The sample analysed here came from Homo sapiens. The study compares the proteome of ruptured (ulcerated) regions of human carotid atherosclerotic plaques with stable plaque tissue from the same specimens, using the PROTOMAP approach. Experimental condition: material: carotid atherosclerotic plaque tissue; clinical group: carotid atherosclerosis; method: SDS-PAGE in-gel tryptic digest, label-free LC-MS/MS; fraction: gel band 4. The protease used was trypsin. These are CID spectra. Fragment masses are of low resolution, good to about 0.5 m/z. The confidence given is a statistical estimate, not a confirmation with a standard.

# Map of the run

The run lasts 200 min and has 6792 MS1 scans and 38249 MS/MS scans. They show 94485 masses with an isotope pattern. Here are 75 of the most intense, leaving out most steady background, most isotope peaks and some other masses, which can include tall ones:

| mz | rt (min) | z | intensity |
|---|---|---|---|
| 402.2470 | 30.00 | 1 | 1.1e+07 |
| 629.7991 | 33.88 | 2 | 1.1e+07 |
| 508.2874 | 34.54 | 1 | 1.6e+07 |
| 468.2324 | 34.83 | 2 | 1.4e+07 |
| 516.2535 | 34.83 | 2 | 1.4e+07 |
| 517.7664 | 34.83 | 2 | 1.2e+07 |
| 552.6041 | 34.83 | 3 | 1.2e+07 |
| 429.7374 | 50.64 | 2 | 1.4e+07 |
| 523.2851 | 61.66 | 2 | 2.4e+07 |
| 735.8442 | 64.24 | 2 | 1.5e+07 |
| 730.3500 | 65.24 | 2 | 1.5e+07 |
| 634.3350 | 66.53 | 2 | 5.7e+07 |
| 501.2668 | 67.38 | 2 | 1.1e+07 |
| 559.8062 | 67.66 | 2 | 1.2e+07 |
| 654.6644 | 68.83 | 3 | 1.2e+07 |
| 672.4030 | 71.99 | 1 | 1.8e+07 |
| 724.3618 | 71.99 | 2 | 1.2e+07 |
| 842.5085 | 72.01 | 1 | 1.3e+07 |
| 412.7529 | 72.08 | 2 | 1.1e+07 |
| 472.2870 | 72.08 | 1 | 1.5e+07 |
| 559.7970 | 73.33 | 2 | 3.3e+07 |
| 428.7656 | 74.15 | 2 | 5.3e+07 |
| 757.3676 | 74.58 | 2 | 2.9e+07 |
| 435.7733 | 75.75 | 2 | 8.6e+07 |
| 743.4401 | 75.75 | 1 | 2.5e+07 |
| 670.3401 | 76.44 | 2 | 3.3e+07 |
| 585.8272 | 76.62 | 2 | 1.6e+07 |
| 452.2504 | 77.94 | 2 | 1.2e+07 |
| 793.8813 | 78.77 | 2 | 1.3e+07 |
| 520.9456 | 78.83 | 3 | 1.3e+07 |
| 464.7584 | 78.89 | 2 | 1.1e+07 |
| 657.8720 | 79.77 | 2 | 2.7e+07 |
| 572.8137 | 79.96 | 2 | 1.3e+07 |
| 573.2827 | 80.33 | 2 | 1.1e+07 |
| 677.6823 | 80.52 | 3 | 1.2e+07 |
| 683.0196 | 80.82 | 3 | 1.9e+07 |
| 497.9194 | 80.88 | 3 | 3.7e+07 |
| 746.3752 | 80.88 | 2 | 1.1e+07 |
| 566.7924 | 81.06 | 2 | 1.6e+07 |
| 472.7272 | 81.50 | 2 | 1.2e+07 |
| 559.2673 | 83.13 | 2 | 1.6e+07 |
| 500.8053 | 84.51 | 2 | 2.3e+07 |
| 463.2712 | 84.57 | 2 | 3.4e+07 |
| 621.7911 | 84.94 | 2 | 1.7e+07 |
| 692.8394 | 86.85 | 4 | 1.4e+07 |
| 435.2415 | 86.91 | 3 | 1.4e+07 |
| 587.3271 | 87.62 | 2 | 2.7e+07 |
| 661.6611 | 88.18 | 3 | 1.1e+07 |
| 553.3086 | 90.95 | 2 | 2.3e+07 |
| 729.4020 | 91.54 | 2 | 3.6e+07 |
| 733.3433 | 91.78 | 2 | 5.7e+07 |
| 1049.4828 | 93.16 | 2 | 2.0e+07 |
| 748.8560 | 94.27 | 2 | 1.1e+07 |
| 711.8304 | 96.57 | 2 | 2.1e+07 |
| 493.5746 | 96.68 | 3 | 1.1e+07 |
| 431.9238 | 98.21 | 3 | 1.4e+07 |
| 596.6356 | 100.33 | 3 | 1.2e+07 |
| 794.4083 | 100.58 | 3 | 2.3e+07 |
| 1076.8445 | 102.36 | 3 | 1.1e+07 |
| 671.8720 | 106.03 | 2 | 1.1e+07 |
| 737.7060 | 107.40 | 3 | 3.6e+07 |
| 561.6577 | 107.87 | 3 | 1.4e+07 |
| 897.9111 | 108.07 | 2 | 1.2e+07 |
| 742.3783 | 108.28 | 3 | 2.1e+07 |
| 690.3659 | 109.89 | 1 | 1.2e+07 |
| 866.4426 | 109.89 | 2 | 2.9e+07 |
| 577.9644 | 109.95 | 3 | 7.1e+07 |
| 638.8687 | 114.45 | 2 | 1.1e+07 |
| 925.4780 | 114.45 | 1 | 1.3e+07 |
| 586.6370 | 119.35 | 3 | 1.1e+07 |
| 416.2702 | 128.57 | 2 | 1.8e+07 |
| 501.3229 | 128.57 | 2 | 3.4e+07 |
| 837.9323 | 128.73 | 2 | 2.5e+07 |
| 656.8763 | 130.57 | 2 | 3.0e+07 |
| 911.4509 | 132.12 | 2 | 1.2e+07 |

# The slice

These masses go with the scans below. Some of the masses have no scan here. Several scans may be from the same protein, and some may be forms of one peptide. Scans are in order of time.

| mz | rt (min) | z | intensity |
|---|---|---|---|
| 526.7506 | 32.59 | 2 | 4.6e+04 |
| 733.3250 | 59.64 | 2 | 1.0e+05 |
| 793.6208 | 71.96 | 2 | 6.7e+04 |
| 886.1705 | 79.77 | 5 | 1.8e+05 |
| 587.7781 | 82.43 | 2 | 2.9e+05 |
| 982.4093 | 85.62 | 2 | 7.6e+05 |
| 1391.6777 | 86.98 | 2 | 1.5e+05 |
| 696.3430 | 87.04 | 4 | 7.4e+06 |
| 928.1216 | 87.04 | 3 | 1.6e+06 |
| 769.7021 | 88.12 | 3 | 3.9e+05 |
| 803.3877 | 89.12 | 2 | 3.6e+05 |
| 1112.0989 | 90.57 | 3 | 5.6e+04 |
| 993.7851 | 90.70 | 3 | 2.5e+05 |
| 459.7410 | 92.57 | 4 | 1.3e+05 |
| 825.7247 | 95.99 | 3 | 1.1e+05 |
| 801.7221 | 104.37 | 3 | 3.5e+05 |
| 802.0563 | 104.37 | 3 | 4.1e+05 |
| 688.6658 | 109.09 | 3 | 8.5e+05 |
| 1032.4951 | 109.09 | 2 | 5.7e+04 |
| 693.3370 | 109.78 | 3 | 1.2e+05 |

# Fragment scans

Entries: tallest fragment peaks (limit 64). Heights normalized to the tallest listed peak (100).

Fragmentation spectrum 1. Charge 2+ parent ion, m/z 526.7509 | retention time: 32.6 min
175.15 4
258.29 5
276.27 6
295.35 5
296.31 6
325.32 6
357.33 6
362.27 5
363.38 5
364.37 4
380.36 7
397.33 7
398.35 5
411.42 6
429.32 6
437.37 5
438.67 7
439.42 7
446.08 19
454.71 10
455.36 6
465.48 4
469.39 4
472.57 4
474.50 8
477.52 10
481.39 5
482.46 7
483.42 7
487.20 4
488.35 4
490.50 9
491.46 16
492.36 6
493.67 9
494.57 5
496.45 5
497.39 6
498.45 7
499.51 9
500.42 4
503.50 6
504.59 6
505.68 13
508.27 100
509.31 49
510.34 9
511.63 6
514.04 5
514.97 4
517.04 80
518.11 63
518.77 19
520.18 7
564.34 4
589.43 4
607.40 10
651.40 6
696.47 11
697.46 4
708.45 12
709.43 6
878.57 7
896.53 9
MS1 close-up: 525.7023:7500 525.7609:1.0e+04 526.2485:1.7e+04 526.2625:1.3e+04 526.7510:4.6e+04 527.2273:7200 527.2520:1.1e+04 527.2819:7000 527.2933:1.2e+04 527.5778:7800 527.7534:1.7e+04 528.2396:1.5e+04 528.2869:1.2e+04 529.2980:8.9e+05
Best hit: RAEYSPC(pam)R
Confidence: tentative
Ions assigned:
y1 175.15
y3 446.08
y5 696.47
y7 896.53
b3 357.33
b5 607.40
y3-NH3 429.32
b5-H2O 589.43
y5 13C 697.46

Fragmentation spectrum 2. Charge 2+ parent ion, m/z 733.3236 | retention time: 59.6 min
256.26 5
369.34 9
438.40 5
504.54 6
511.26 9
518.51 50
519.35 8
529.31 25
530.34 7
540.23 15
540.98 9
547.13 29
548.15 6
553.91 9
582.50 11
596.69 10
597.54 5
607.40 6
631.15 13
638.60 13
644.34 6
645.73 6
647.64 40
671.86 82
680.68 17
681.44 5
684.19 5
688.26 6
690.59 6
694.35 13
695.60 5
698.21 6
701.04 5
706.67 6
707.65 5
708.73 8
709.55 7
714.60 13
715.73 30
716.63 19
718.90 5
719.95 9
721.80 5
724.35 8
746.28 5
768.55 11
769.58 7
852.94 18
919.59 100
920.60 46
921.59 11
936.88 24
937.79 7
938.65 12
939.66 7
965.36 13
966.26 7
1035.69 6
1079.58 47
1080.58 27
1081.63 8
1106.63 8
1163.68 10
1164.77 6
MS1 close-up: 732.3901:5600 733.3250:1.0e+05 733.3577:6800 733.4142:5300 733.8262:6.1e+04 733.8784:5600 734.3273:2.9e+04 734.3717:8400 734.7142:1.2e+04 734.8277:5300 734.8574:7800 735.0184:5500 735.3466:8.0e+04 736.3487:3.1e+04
Best hit: TATLC(cam)PQSC(pam)EER
Confidence: fair
Ions assigned:
y4 607.40
y5 694.35
y7 919.59
y8 1079.58
y8++ 540.23
y10++ 647.64
b5 547.13
b6 644.34
y10-H2O++ 638.60
b3-H2O 256.26
b4-H2O 369.34
b5-H2O 529.31
precursor-H2O++ 724.35
b5-H2O 13C 530.34
b5 13C 548.15
y7 13C 920.60
y8 13C 1080.58

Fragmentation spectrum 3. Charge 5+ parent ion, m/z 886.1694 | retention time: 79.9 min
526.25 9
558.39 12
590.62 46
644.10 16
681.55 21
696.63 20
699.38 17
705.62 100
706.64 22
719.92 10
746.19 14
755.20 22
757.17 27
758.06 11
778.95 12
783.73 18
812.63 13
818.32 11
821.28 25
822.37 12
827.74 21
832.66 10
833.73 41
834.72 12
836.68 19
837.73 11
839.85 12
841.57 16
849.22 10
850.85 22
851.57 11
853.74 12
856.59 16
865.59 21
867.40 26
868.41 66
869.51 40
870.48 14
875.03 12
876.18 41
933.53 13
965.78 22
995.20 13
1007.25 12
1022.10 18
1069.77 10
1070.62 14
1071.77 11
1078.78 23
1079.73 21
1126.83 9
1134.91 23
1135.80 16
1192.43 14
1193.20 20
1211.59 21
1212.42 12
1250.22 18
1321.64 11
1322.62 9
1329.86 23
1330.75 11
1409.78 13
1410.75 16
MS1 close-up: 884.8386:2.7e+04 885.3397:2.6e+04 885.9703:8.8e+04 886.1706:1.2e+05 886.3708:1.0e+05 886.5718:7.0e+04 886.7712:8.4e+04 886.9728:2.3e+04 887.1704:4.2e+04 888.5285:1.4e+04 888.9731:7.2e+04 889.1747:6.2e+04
Best hit: IGDTC(cam)DNNQDIDEDGHQNNLDNC(cam)PYVPN(deam)ANQADHDKDGK
Confidence: speculative
Alternatives: IGDTC(cam)DNNQDIDEDGHQNNLDNC(cam)PYVPNAN(deam)QADHDKDGK, speculative; IGDTC(cam)DNNQDIDEDGHQNNLDNC(cam)PYVPNANQADHDKDGK picked at isotope +1, speculative; IGDTC(cam)DNN(deam)QDIDEDGHQNNLDNC(cam)PYVPNANQADHDKDGK, speculative
Ions assigned for the leading candidate:
y6 699.38
y13 1410.75
y13++ 705.62
b19++ 1078.78
b20++ 1134.91
b21++ 1192.43
b23++ 1329.86
y8-H2O 867.40
y8-NH3 868.41
y8-NH3 13C 869.51

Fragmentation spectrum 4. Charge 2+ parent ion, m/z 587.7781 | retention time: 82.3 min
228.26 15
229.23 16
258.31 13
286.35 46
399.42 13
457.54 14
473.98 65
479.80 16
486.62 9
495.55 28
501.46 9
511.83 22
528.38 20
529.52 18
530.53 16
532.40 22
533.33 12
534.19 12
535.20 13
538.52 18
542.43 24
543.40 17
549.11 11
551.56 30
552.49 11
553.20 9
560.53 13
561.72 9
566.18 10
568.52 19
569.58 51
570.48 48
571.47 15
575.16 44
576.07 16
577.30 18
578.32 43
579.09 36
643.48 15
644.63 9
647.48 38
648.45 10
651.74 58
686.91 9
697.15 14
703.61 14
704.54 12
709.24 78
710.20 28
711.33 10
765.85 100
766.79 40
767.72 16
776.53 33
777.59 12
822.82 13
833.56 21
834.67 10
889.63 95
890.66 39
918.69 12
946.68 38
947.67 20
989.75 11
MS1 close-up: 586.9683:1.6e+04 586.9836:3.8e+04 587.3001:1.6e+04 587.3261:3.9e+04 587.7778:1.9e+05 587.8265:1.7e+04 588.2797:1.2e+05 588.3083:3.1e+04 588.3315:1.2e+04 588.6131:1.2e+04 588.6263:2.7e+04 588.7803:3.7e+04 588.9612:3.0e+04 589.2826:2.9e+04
Best hit: VELE(cam)DWNGR
Confidence: speculative
Alternatives: VE(cam)LEDWNGR, speculative
These differ only in where the modification sits.
Ions assigned for the leading candidate:
y4 532.40
y5 647.48
y6 833.56
y7 946.68
y7++ 473.98
y8++ 538.52
b2 229.23
b4 528.38
b5 643.48
y5 13C 648.45
y6 13C 834.67
y7 13C 947.67

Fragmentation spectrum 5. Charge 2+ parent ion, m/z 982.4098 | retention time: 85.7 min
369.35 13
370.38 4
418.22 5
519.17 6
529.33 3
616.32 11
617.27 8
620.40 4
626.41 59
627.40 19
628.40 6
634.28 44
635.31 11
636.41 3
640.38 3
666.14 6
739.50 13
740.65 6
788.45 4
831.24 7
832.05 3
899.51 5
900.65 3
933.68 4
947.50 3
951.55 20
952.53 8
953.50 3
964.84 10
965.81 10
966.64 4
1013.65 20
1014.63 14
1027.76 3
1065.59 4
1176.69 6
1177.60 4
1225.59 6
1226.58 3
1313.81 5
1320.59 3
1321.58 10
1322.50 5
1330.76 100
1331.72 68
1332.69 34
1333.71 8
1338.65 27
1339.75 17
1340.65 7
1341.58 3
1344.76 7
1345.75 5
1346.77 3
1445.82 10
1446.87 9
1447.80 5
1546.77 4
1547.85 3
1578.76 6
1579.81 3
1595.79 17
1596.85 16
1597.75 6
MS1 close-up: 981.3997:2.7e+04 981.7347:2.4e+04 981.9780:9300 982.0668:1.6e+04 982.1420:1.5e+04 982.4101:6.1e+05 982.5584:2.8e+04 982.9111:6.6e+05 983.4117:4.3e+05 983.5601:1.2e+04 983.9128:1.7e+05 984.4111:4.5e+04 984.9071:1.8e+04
Best hit: C(cam)E(me)NTDPGYNC(cam)LPC(cam)PPR
Confidence: good
Ions assigned:
y3 369.35
y4 529.33
y5 626.41
y6 739.50
y7 899.51
y8 1013.65
y9 1176.69
y11 1330.76
y11++ 666.14
y12 1445.82
y13 1546.77
y14++ 831.24
b3 418.22
b5 634.28
b7 788.45
b8 951.55
b9 1065.59
b10 1225.59
b11 1338.65
b13 1595.79
y11-NH3 1313.81
b5-H2O 616.32
b11-H2O 1320.59
b11-NH3 1321.58
b13-NH3 1578.76
y3 13C 370.38
y5 13C 627.40
b5 13C 635.31
y6 13C 740.65
y7 13C 900.65
b8 13C 952.53
y8 13C 1014.63
y9 13C 1177.60
b10 13C 1226.58
b11-NH3 13C 1322.50
y11 13C 1331.72
b11 13C 1339.75
y12 13C 1446.87
y13 13C 1547.85
b13-NH3 13C 1579.81
b13 13C 1596.85

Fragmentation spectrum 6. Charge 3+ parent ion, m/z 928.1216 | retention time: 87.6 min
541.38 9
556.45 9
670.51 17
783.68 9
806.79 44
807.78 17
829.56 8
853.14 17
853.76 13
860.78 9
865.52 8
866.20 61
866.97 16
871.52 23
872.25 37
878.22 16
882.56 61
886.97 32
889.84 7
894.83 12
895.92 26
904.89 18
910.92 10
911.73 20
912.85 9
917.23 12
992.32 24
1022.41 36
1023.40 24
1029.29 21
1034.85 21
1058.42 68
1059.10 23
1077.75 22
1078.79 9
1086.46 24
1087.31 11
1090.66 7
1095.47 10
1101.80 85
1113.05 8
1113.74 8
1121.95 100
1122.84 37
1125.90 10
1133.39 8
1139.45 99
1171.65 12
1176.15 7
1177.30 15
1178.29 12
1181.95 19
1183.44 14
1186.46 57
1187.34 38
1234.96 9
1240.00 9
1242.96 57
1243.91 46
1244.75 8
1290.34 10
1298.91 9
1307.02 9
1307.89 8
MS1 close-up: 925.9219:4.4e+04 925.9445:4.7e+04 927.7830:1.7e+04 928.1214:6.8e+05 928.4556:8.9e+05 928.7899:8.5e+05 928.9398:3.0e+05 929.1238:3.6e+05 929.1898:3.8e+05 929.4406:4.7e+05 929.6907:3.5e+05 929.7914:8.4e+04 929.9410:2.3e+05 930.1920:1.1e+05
Best hit: VAQLEAQC(cam)QE(me)PC(cam)KDTVQIHDITGK
Confidence: good
Ions assigned:
y6 670.51
y10++ 556.45
y14++ 806.79
y17++ 1022.41
y18++ 1086.46
y19++ 1121.95
y20++ 1186.46
y21++ 1242.96
y22++ 1307.02
b5 541.38
b10 1171.65
b15++ 886.97
b19++ 1125.90
b20++ 1183.44
b21++ 1240.00
b22++ 1290.34
y15++ or b15-H2O++ 878.22

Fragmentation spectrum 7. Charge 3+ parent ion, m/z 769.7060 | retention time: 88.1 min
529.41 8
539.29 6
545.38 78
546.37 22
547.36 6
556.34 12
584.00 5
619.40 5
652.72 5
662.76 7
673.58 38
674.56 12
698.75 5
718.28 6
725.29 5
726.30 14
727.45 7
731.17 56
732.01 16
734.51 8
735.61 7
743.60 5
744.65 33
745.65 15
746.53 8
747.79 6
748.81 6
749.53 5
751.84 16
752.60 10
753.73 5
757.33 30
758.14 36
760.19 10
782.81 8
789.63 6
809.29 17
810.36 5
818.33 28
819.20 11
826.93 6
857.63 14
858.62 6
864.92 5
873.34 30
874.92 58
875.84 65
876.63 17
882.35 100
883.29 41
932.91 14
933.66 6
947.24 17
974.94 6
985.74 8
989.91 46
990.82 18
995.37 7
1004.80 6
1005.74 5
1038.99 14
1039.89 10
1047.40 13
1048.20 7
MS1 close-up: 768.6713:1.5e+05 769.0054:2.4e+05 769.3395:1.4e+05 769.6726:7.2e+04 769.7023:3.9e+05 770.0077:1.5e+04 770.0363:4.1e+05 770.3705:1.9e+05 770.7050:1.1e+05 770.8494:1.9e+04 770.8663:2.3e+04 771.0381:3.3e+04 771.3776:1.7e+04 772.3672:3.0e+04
Best hit: TEEAEKTPVGSC(pam)FLAQPESGR
Confidence: fair
Ions assigned:
y5 545.38
y6 673.58
y7 744.65
y8 857.63
y9 1004.80
y14++ 760.19
y16++ 874.92
b7 789.63
b9 985.74
b13++ 726.30
b14++ 782.81
b15++ 818.33
b16++ 882.35
b15-H2O++ 809.29
y5 13C 546.37
y6 13C 674.56
y7 13C 745.65
y8 13C 858.62

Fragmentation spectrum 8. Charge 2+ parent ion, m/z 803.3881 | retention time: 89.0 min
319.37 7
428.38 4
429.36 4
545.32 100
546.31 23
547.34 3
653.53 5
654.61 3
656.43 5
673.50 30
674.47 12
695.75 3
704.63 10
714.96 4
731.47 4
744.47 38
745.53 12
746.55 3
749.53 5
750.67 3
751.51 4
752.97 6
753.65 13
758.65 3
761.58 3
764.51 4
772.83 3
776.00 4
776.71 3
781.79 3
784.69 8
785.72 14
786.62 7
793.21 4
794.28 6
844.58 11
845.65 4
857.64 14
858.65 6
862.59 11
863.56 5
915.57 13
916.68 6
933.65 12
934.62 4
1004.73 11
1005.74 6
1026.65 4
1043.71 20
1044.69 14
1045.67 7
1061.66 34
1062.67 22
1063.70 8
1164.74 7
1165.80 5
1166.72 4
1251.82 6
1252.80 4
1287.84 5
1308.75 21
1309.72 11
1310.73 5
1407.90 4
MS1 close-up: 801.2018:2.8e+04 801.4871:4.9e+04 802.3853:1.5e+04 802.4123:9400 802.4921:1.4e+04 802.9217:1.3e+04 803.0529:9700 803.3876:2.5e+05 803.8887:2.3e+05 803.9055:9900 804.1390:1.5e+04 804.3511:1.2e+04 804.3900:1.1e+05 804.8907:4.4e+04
Best hit: TPVGSC(cam)FLAQPESGR
Confidence: firm
Ions assigned:
y3 319.37
y5 545.32
y6 673.50
y7 744.47
y8 857.64
y9 1004.73
y10 1164.74
y11 1251.82
y12 1308.75
y13 1407.90
y13++ 704.63
b7 749.53
b8 862.59
b9 933.65
b10 1061.66
b12 1287.84
y6-NH3 656.43
b7-H2O 731.47
b8-H2O 844.58
b9-H2O 915.57
b10-H2O 1043.71
y5 13C 546.31
y6 13C 674.47
y7 13C 745.53
b8-H2O 13C 845.65
y8 13C 858.65
b8 13C 863.56
b9-H2O 13C 916.68
b9 13C 934.62
y9 13C 1005.74
b10-H2O 13C 1044.69
b10 13C 1062.67
y10 13C 1165.80
y11 13C 1252.80
y12 13C 1309.72

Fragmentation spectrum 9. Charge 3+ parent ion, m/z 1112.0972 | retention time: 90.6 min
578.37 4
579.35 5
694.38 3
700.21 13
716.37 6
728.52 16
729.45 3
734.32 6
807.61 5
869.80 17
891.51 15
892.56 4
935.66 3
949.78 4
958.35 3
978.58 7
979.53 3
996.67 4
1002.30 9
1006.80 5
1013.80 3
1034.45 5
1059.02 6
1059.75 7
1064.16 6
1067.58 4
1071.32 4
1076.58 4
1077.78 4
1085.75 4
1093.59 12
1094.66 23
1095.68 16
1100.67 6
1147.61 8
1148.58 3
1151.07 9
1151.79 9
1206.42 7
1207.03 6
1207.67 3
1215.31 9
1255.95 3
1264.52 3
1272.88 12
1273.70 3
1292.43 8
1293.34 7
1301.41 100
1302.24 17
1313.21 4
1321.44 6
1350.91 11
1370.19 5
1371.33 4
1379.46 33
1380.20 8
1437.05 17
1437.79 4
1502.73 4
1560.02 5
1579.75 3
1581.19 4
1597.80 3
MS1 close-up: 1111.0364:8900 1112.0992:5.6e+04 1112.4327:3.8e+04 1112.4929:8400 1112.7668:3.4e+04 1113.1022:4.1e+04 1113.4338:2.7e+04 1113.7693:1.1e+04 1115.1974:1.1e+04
Best hit: DTDMDGVGDQC(pam)DNC(cam)PLEHNPDQLDSDSDR
Confidence: good
Ions assigned:
y5 579.35
y6 694.38
y10 1147.61
y12++ 700.21
y15++ 869.80
y18++ 1064.16
y19++ 1151.07
y20++ 1215.31
y21++ 1272.88
y22++ 1301.41
y23++ 1350.91
y24++ 1379.46
y25++ 1437.05
b5 578.37
b7 734.32
b10 1034.45
b19++ 1094.66
b22++ 1264.52
y22-H2O++ or y22-NH3++ 1292.43
y10 13C 1148.58

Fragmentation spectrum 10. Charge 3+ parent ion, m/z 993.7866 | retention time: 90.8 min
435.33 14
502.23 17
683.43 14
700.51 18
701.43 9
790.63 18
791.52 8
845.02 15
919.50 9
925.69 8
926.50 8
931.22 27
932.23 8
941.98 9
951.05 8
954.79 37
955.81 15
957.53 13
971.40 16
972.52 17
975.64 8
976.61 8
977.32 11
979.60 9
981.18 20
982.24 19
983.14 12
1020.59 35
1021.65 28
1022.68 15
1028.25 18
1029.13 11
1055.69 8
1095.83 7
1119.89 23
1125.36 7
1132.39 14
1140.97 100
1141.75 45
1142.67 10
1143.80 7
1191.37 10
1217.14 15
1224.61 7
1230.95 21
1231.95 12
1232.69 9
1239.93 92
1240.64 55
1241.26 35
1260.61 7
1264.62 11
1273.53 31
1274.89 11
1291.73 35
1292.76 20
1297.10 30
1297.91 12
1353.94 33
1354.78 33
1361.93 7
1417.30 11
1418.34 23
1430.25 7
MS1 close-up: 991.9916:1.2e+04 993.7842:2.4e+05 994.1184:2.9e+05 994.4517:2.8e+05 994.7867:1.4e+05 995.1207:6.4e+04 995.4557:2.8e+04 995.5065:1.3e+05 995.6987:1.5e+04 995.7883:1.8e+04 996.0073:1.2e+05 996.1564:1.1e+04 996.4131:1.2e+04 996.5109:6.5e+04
Best hit: LC(cam)NNPTPQFGGKDC(cam)VGDVTENQIC(pam)NK
Confidence: fair
Ions assigned:
y3 435.33
y6 790.63
y7 919.50
y8 1020.59
y9 1119.89
y11 1291.73
y17++ 954.79
y18++ 1028.25
y20++ 1140.97
y21++ 1191.37
y22++ 1239.93
y24++ 1353.94
b4 502.23
b6 700.51
b8 925.69
b15++ 845.02
b17++ 931.22
b20++ 1095.83
b23++ 1273.53
b25++ 1417.30
b6-NH3 683.43
b9-NH3 1055.69
b6 13C 701.43
y6 13C 791.52
y8 13C 1021.65
y11 13C 1292.76

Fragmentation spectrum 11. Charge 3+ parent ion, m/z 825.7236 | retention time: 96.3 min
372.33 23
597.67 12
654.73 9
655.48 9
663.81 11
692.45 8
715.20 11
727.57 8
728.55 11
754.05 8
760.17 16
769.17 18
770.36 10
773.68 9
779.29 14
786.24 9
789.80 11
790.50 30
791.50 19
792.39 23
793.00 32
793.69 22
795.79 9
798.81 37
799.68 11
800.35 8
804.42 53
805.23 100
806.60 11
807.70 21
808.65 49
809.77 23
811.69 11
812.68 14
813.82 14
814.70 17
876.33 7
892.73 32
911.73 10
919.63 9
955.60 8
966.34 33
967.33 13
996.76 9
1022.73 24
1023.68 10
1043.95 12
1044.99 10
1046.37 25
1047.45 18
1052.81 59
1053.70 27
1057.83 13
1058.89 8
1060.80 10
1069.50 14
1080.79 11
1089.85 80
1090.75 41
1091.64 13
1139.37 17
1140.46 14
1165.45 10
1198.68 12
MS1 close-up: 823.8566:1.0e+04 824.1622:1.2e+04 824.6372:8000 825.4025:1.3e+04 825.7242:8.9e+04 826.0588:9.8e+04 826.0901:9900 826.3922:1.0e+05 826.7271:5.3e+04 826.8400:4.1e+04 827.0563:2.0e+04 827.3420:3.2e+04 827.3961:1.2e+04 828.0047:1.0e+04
Best hit: TPVSC(cam)FNIQM(ox)C(cam)VGATGHNIPQK
Confidence: firm
Ions assigned:
y3 372.33
y7 793.69
y10 1022.73
y13++ 715.20
y14++ 779.29
y16++ 892.73
y17++ 966.34
y18++ 1046.37
y19++ 1089.85
y20++ 1139.37
y21+++ 792.39
b6 692.45
b7 806.60
b8 919.63
b12++ 727.57
b19++ 1052.81
b21++ 1165.45
y8-H2O 876.33
y10 13C 1023.68

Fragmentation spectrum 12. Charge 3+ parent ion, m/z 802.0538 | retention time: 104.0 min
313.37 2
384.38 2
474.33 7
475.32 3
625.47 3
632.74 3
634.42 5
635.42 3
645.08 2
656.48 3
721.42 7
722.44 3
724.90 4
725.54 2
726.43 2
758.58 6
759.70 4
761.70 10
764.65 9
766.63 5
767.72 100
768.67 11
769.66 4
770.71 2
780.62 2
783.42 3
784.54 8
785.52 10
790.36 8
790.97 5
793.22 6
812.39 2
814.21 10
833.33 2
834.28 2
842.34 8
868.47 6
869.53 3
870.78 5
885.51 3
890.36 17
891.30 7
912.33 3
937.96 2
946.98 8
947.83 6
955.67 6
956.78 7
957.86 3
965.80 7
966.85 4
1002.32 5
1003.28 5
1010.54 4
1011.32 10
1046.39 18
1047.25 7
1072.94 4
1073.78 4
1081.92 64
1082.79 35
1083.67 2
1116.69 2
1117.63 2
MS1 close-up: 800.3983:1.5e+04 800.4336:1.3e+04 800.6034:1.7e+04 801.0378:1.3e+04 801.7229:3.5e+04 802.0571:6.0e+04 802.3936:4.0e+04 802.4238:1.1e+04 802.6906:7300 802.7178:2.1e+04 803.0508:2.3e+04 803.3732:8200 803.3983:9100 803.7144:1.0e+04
Best hit: LQAAQLPHTGVFGQ(deam)SFSC(cam)PSDR
Confidence: tentative
Alternatives: LQAAQLPHTGVFGQSFSC(cam)PSDR picked at isotope +1, speculative
Deamidation and a 13C precursor both add about 1 Da.
Ions assigned for the leading candidate:
y4 474.33
y5 634.42
y6 721.42
y7 868.47
y11++ 645.08
y16++ 890.36
y18++ 1011.32
y19++ 1046.39
y20++ 1081.92
b3 313.37
b4 384.38
b6 625.47
b11 1116.69
b14++ 725.54
y21+++ or y14-H2O++ 764.65
y15++ or b16++ 842.34
y4 13C 475.32
y7 13C 869.53

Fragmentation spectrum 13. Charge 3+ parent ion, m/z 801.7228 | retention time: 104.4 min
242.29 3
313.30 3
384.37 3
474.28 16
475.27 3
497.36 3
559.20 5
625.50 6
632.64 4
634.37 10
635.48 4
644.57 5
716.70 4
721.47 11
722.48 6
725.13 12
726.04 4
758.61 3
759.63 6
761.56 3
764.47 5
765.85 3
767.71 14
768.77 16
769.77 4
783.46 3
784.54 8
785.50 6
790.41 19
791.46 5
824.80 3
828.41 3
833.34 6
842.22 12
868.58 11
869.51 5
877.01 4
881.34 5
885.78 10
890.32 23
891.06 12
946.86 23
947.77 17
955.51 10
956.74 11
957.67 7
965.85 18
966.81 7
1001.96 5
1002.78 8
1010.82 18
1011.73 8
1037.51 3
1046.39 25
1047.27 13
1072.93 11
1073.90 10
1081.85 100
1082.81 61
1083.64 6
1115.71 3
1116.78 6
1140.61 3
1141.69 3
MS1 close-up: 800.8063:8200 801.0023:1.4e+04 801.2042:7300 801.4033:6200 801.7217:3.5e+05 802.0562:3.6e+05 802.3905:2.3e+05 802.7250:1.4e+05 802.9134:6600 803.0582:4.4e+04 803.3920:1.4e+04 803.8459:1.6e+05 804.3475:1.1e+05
Best hit: LQAAQLPHTGVFGQSFSC(cam)PSDR
Confidence: firm
Ions assigned:
y4 474.28
y5 634.37
y6 721.47
y7 868.58
y8 955.51
y10 1140.61
y11++ 644.57
y16++ 890.32
y17++ 946.86
y18++ 1010.82
y19++ 1046.39
y20++ 1081.85
b2 242.29
b3 313.30
b4 384.37
b6 625.50
b11 1116.78
b12++ 632.64
b14++ 725.13
b15++ 768.77
b16++ 842.22
b17++ 885.78
b18++ 965.85
b18-H2O++ 956.74
y4 13C 475.27
y5 13C 635.48
y7 13C 869.51

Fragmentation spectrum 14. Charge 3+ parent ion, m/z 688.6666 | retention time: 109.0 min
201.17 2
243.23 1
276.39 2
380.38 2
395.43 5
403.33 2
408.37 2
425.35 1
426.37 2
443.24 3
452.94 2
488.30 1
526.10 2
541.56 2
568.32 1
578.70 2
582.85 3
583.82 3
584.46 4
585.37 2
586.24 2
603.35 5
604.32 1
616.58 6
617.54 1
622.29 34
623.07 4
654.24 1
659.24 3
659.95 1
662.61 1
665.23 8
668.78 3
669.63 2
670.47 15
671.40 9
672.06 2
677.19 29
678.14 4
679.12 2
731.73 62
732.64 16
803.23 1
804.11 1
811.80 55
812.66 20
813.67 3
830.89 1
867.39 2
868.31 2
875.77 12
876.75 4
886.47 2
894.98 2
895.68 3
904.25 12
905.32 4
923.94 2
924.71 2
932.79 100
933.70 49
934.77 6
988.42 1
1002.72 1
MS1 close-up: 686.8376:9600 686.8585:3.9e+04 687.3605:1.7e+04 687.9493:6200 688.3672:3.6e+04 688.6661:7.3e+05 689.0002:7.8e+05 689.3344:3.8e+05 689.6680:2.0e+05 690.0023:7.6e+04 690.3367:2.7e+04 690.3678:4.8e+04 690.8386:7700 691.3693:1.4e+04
Best hit: AEGGQC(cam)PSLLFDLRDETR
Confidence: firm
Ions assigned:
y2 276.39
y6++ 395.43
y9++ 582.85
y12++ 731.73
y13++ 811.80
y14++ 875.77
y16++ 932.79
y16+++ 622.29
y17+++ 665.23
b5 443.24
b6 603.35
y15++ or y7 904.25
b6 13C 604.32

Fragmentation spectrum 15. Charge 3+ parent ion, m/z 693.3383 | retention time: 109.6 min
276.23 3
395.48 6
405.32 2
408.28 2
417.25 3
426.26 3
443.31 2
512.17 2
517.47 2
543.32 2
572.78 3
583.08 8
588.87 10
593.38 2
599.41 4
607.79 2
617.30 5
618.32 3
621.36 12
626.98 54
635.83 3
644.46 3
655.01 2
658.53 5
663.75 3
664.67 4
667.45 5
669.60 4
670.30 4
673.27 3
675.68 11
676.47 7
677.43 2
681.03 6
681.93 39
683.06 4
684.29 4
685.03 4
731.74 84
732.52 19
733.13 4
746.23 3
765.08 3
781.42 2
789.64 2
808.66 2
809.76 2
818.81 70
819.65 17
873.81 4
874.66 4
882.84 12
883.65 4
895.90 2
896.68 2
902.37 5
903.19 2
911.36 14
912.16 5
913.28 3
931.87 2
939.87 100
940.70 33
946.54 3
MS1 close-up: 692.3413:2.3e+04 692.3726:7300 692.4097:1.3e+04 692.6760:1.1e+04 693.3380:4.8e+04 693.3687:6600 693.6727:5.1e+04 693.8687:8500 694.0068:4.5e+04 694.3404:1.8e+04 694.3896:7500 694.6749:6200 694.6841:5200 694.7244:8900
Against scan 14, this peptide measures about 14.02 Da heavier. Recurring here: scan 14's b5, y2 and y12++. Shifted by that mass, divided by the ion's charge: scan 14's b6 to 617.30, y13++ to 818.81, y14++ to 882.84, y16++ to 939.87, y16+++ to 626.98.
Best hit: AEGGQC(pam)PSLLFDLRDETR
Confidence: good
Ions assigned:
y2 276.23
y3 405.32
y12++ 731.74
y13++ 818.81
y14++ 882.84
y14+++ 588.87
y15++ 911.36
y16++ 939.87
y16+++ 626.98
b5 443.31
b6 617.30

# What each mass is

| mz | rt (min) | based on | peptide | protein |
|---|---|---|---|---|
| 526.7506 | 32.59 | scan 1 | RAEYSPC(pam)R (only a guess) | ITGA2B, if the peptide is right |
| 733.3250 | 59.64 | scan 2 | TATLC(cam)PQSC(pam)EER (uncertain) | VWF, if the peptide is right |
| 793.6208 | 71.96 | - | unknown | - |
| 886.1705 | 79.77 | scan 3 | IGDTC(cam)DNNQDIDEDGHQNNLDNC(cam)PYVPN(deam)ANQADHDKDGK (only a guess) | THBS1, if the peptide is right |
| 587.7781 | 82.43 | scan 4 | VELE(cam)DWNGR (only a guess) | FGG, if the peptide is right |
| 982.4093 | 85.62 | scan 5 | C(cam)E(me)NTDPGYNC(cam)LPC(cam)PPR | THBS1 |
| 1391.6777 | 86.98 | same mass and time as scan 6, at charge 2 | VAQLEAQC(cam)QE(me)PC(cam)KDTVQIHDITGK | FGG |
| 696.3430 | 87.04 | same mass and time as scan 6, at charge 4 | VAQLEAQC(cam)QE(me)PC(cam)KDTVQIHDITGK | FGG |
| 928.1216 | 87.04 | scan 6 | VAQLEAQC(cam)QE(me)PC(cam)KDTVQIHDITGK | FGG |
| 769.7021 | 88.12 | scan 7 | TEEAEKTPVGSC(pam)FLAQPESGR (uncertain) | ITGA2B, if the peptide is right |
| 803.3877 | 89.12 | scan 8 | TPVGSC(cam)FLAQPESGR | ITGA2B |
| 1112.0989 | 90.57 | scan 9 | DTDMDGVGDQC(pam)DNC(cam)PLEHNPDQLDSDSDR | THBS1 |
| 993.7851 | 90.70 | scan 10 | LC(cam)NNPTPQFGGKDC(cam)VGDVTENQIC(pam)NK (uncertain) | THBS1, if the peptide is right |
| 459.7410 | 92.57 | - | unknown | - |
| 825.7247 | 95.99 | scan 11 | TPVSC(cam)FNIQM(ox)C(cam)VGATGHNIPQK | ITGA2B |
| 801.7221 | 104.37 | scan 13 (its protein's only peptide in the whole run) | LQAAQLPHTGVFGQSFSC(cam)PSDR | CD68 (rests on one peptide) |
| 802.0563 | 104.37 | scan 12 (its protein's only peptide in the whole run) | LQAAQLPHTGVFGQ(deam)SFSC(cam)PSDR (uncertain) | CD68, if the peptide is right (rests on one peptide) |
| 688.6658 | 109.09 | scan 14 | AEGGQC(cam)PSLLFDLRDETR | ITGA2B |
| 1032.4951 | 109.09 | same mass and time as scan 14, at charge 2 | AEGGQC(cam)PSLLFDLRDETR | ITGA2B |
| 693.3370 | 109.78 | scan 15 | AEGGQC(pam)PSLLFDLRDETR | ITGA2B |

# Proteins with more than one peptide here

- Scans 5 and 9: 2 peptides of Thrombospondin-1 (THBS1, P07996). These scans cover residues 608-623 and 823-851 of its 1170 residues. Scans 3 and 10 may belong here too.
- Scans 8, 11, 14 and 15: 3 peptides of Integrin alpha-IIb (ITGA2B, P08514). These scans cover residues 91-108, 156-170 and 511-532 of its 1039 residues. Scans 1 and 7 may belong here too.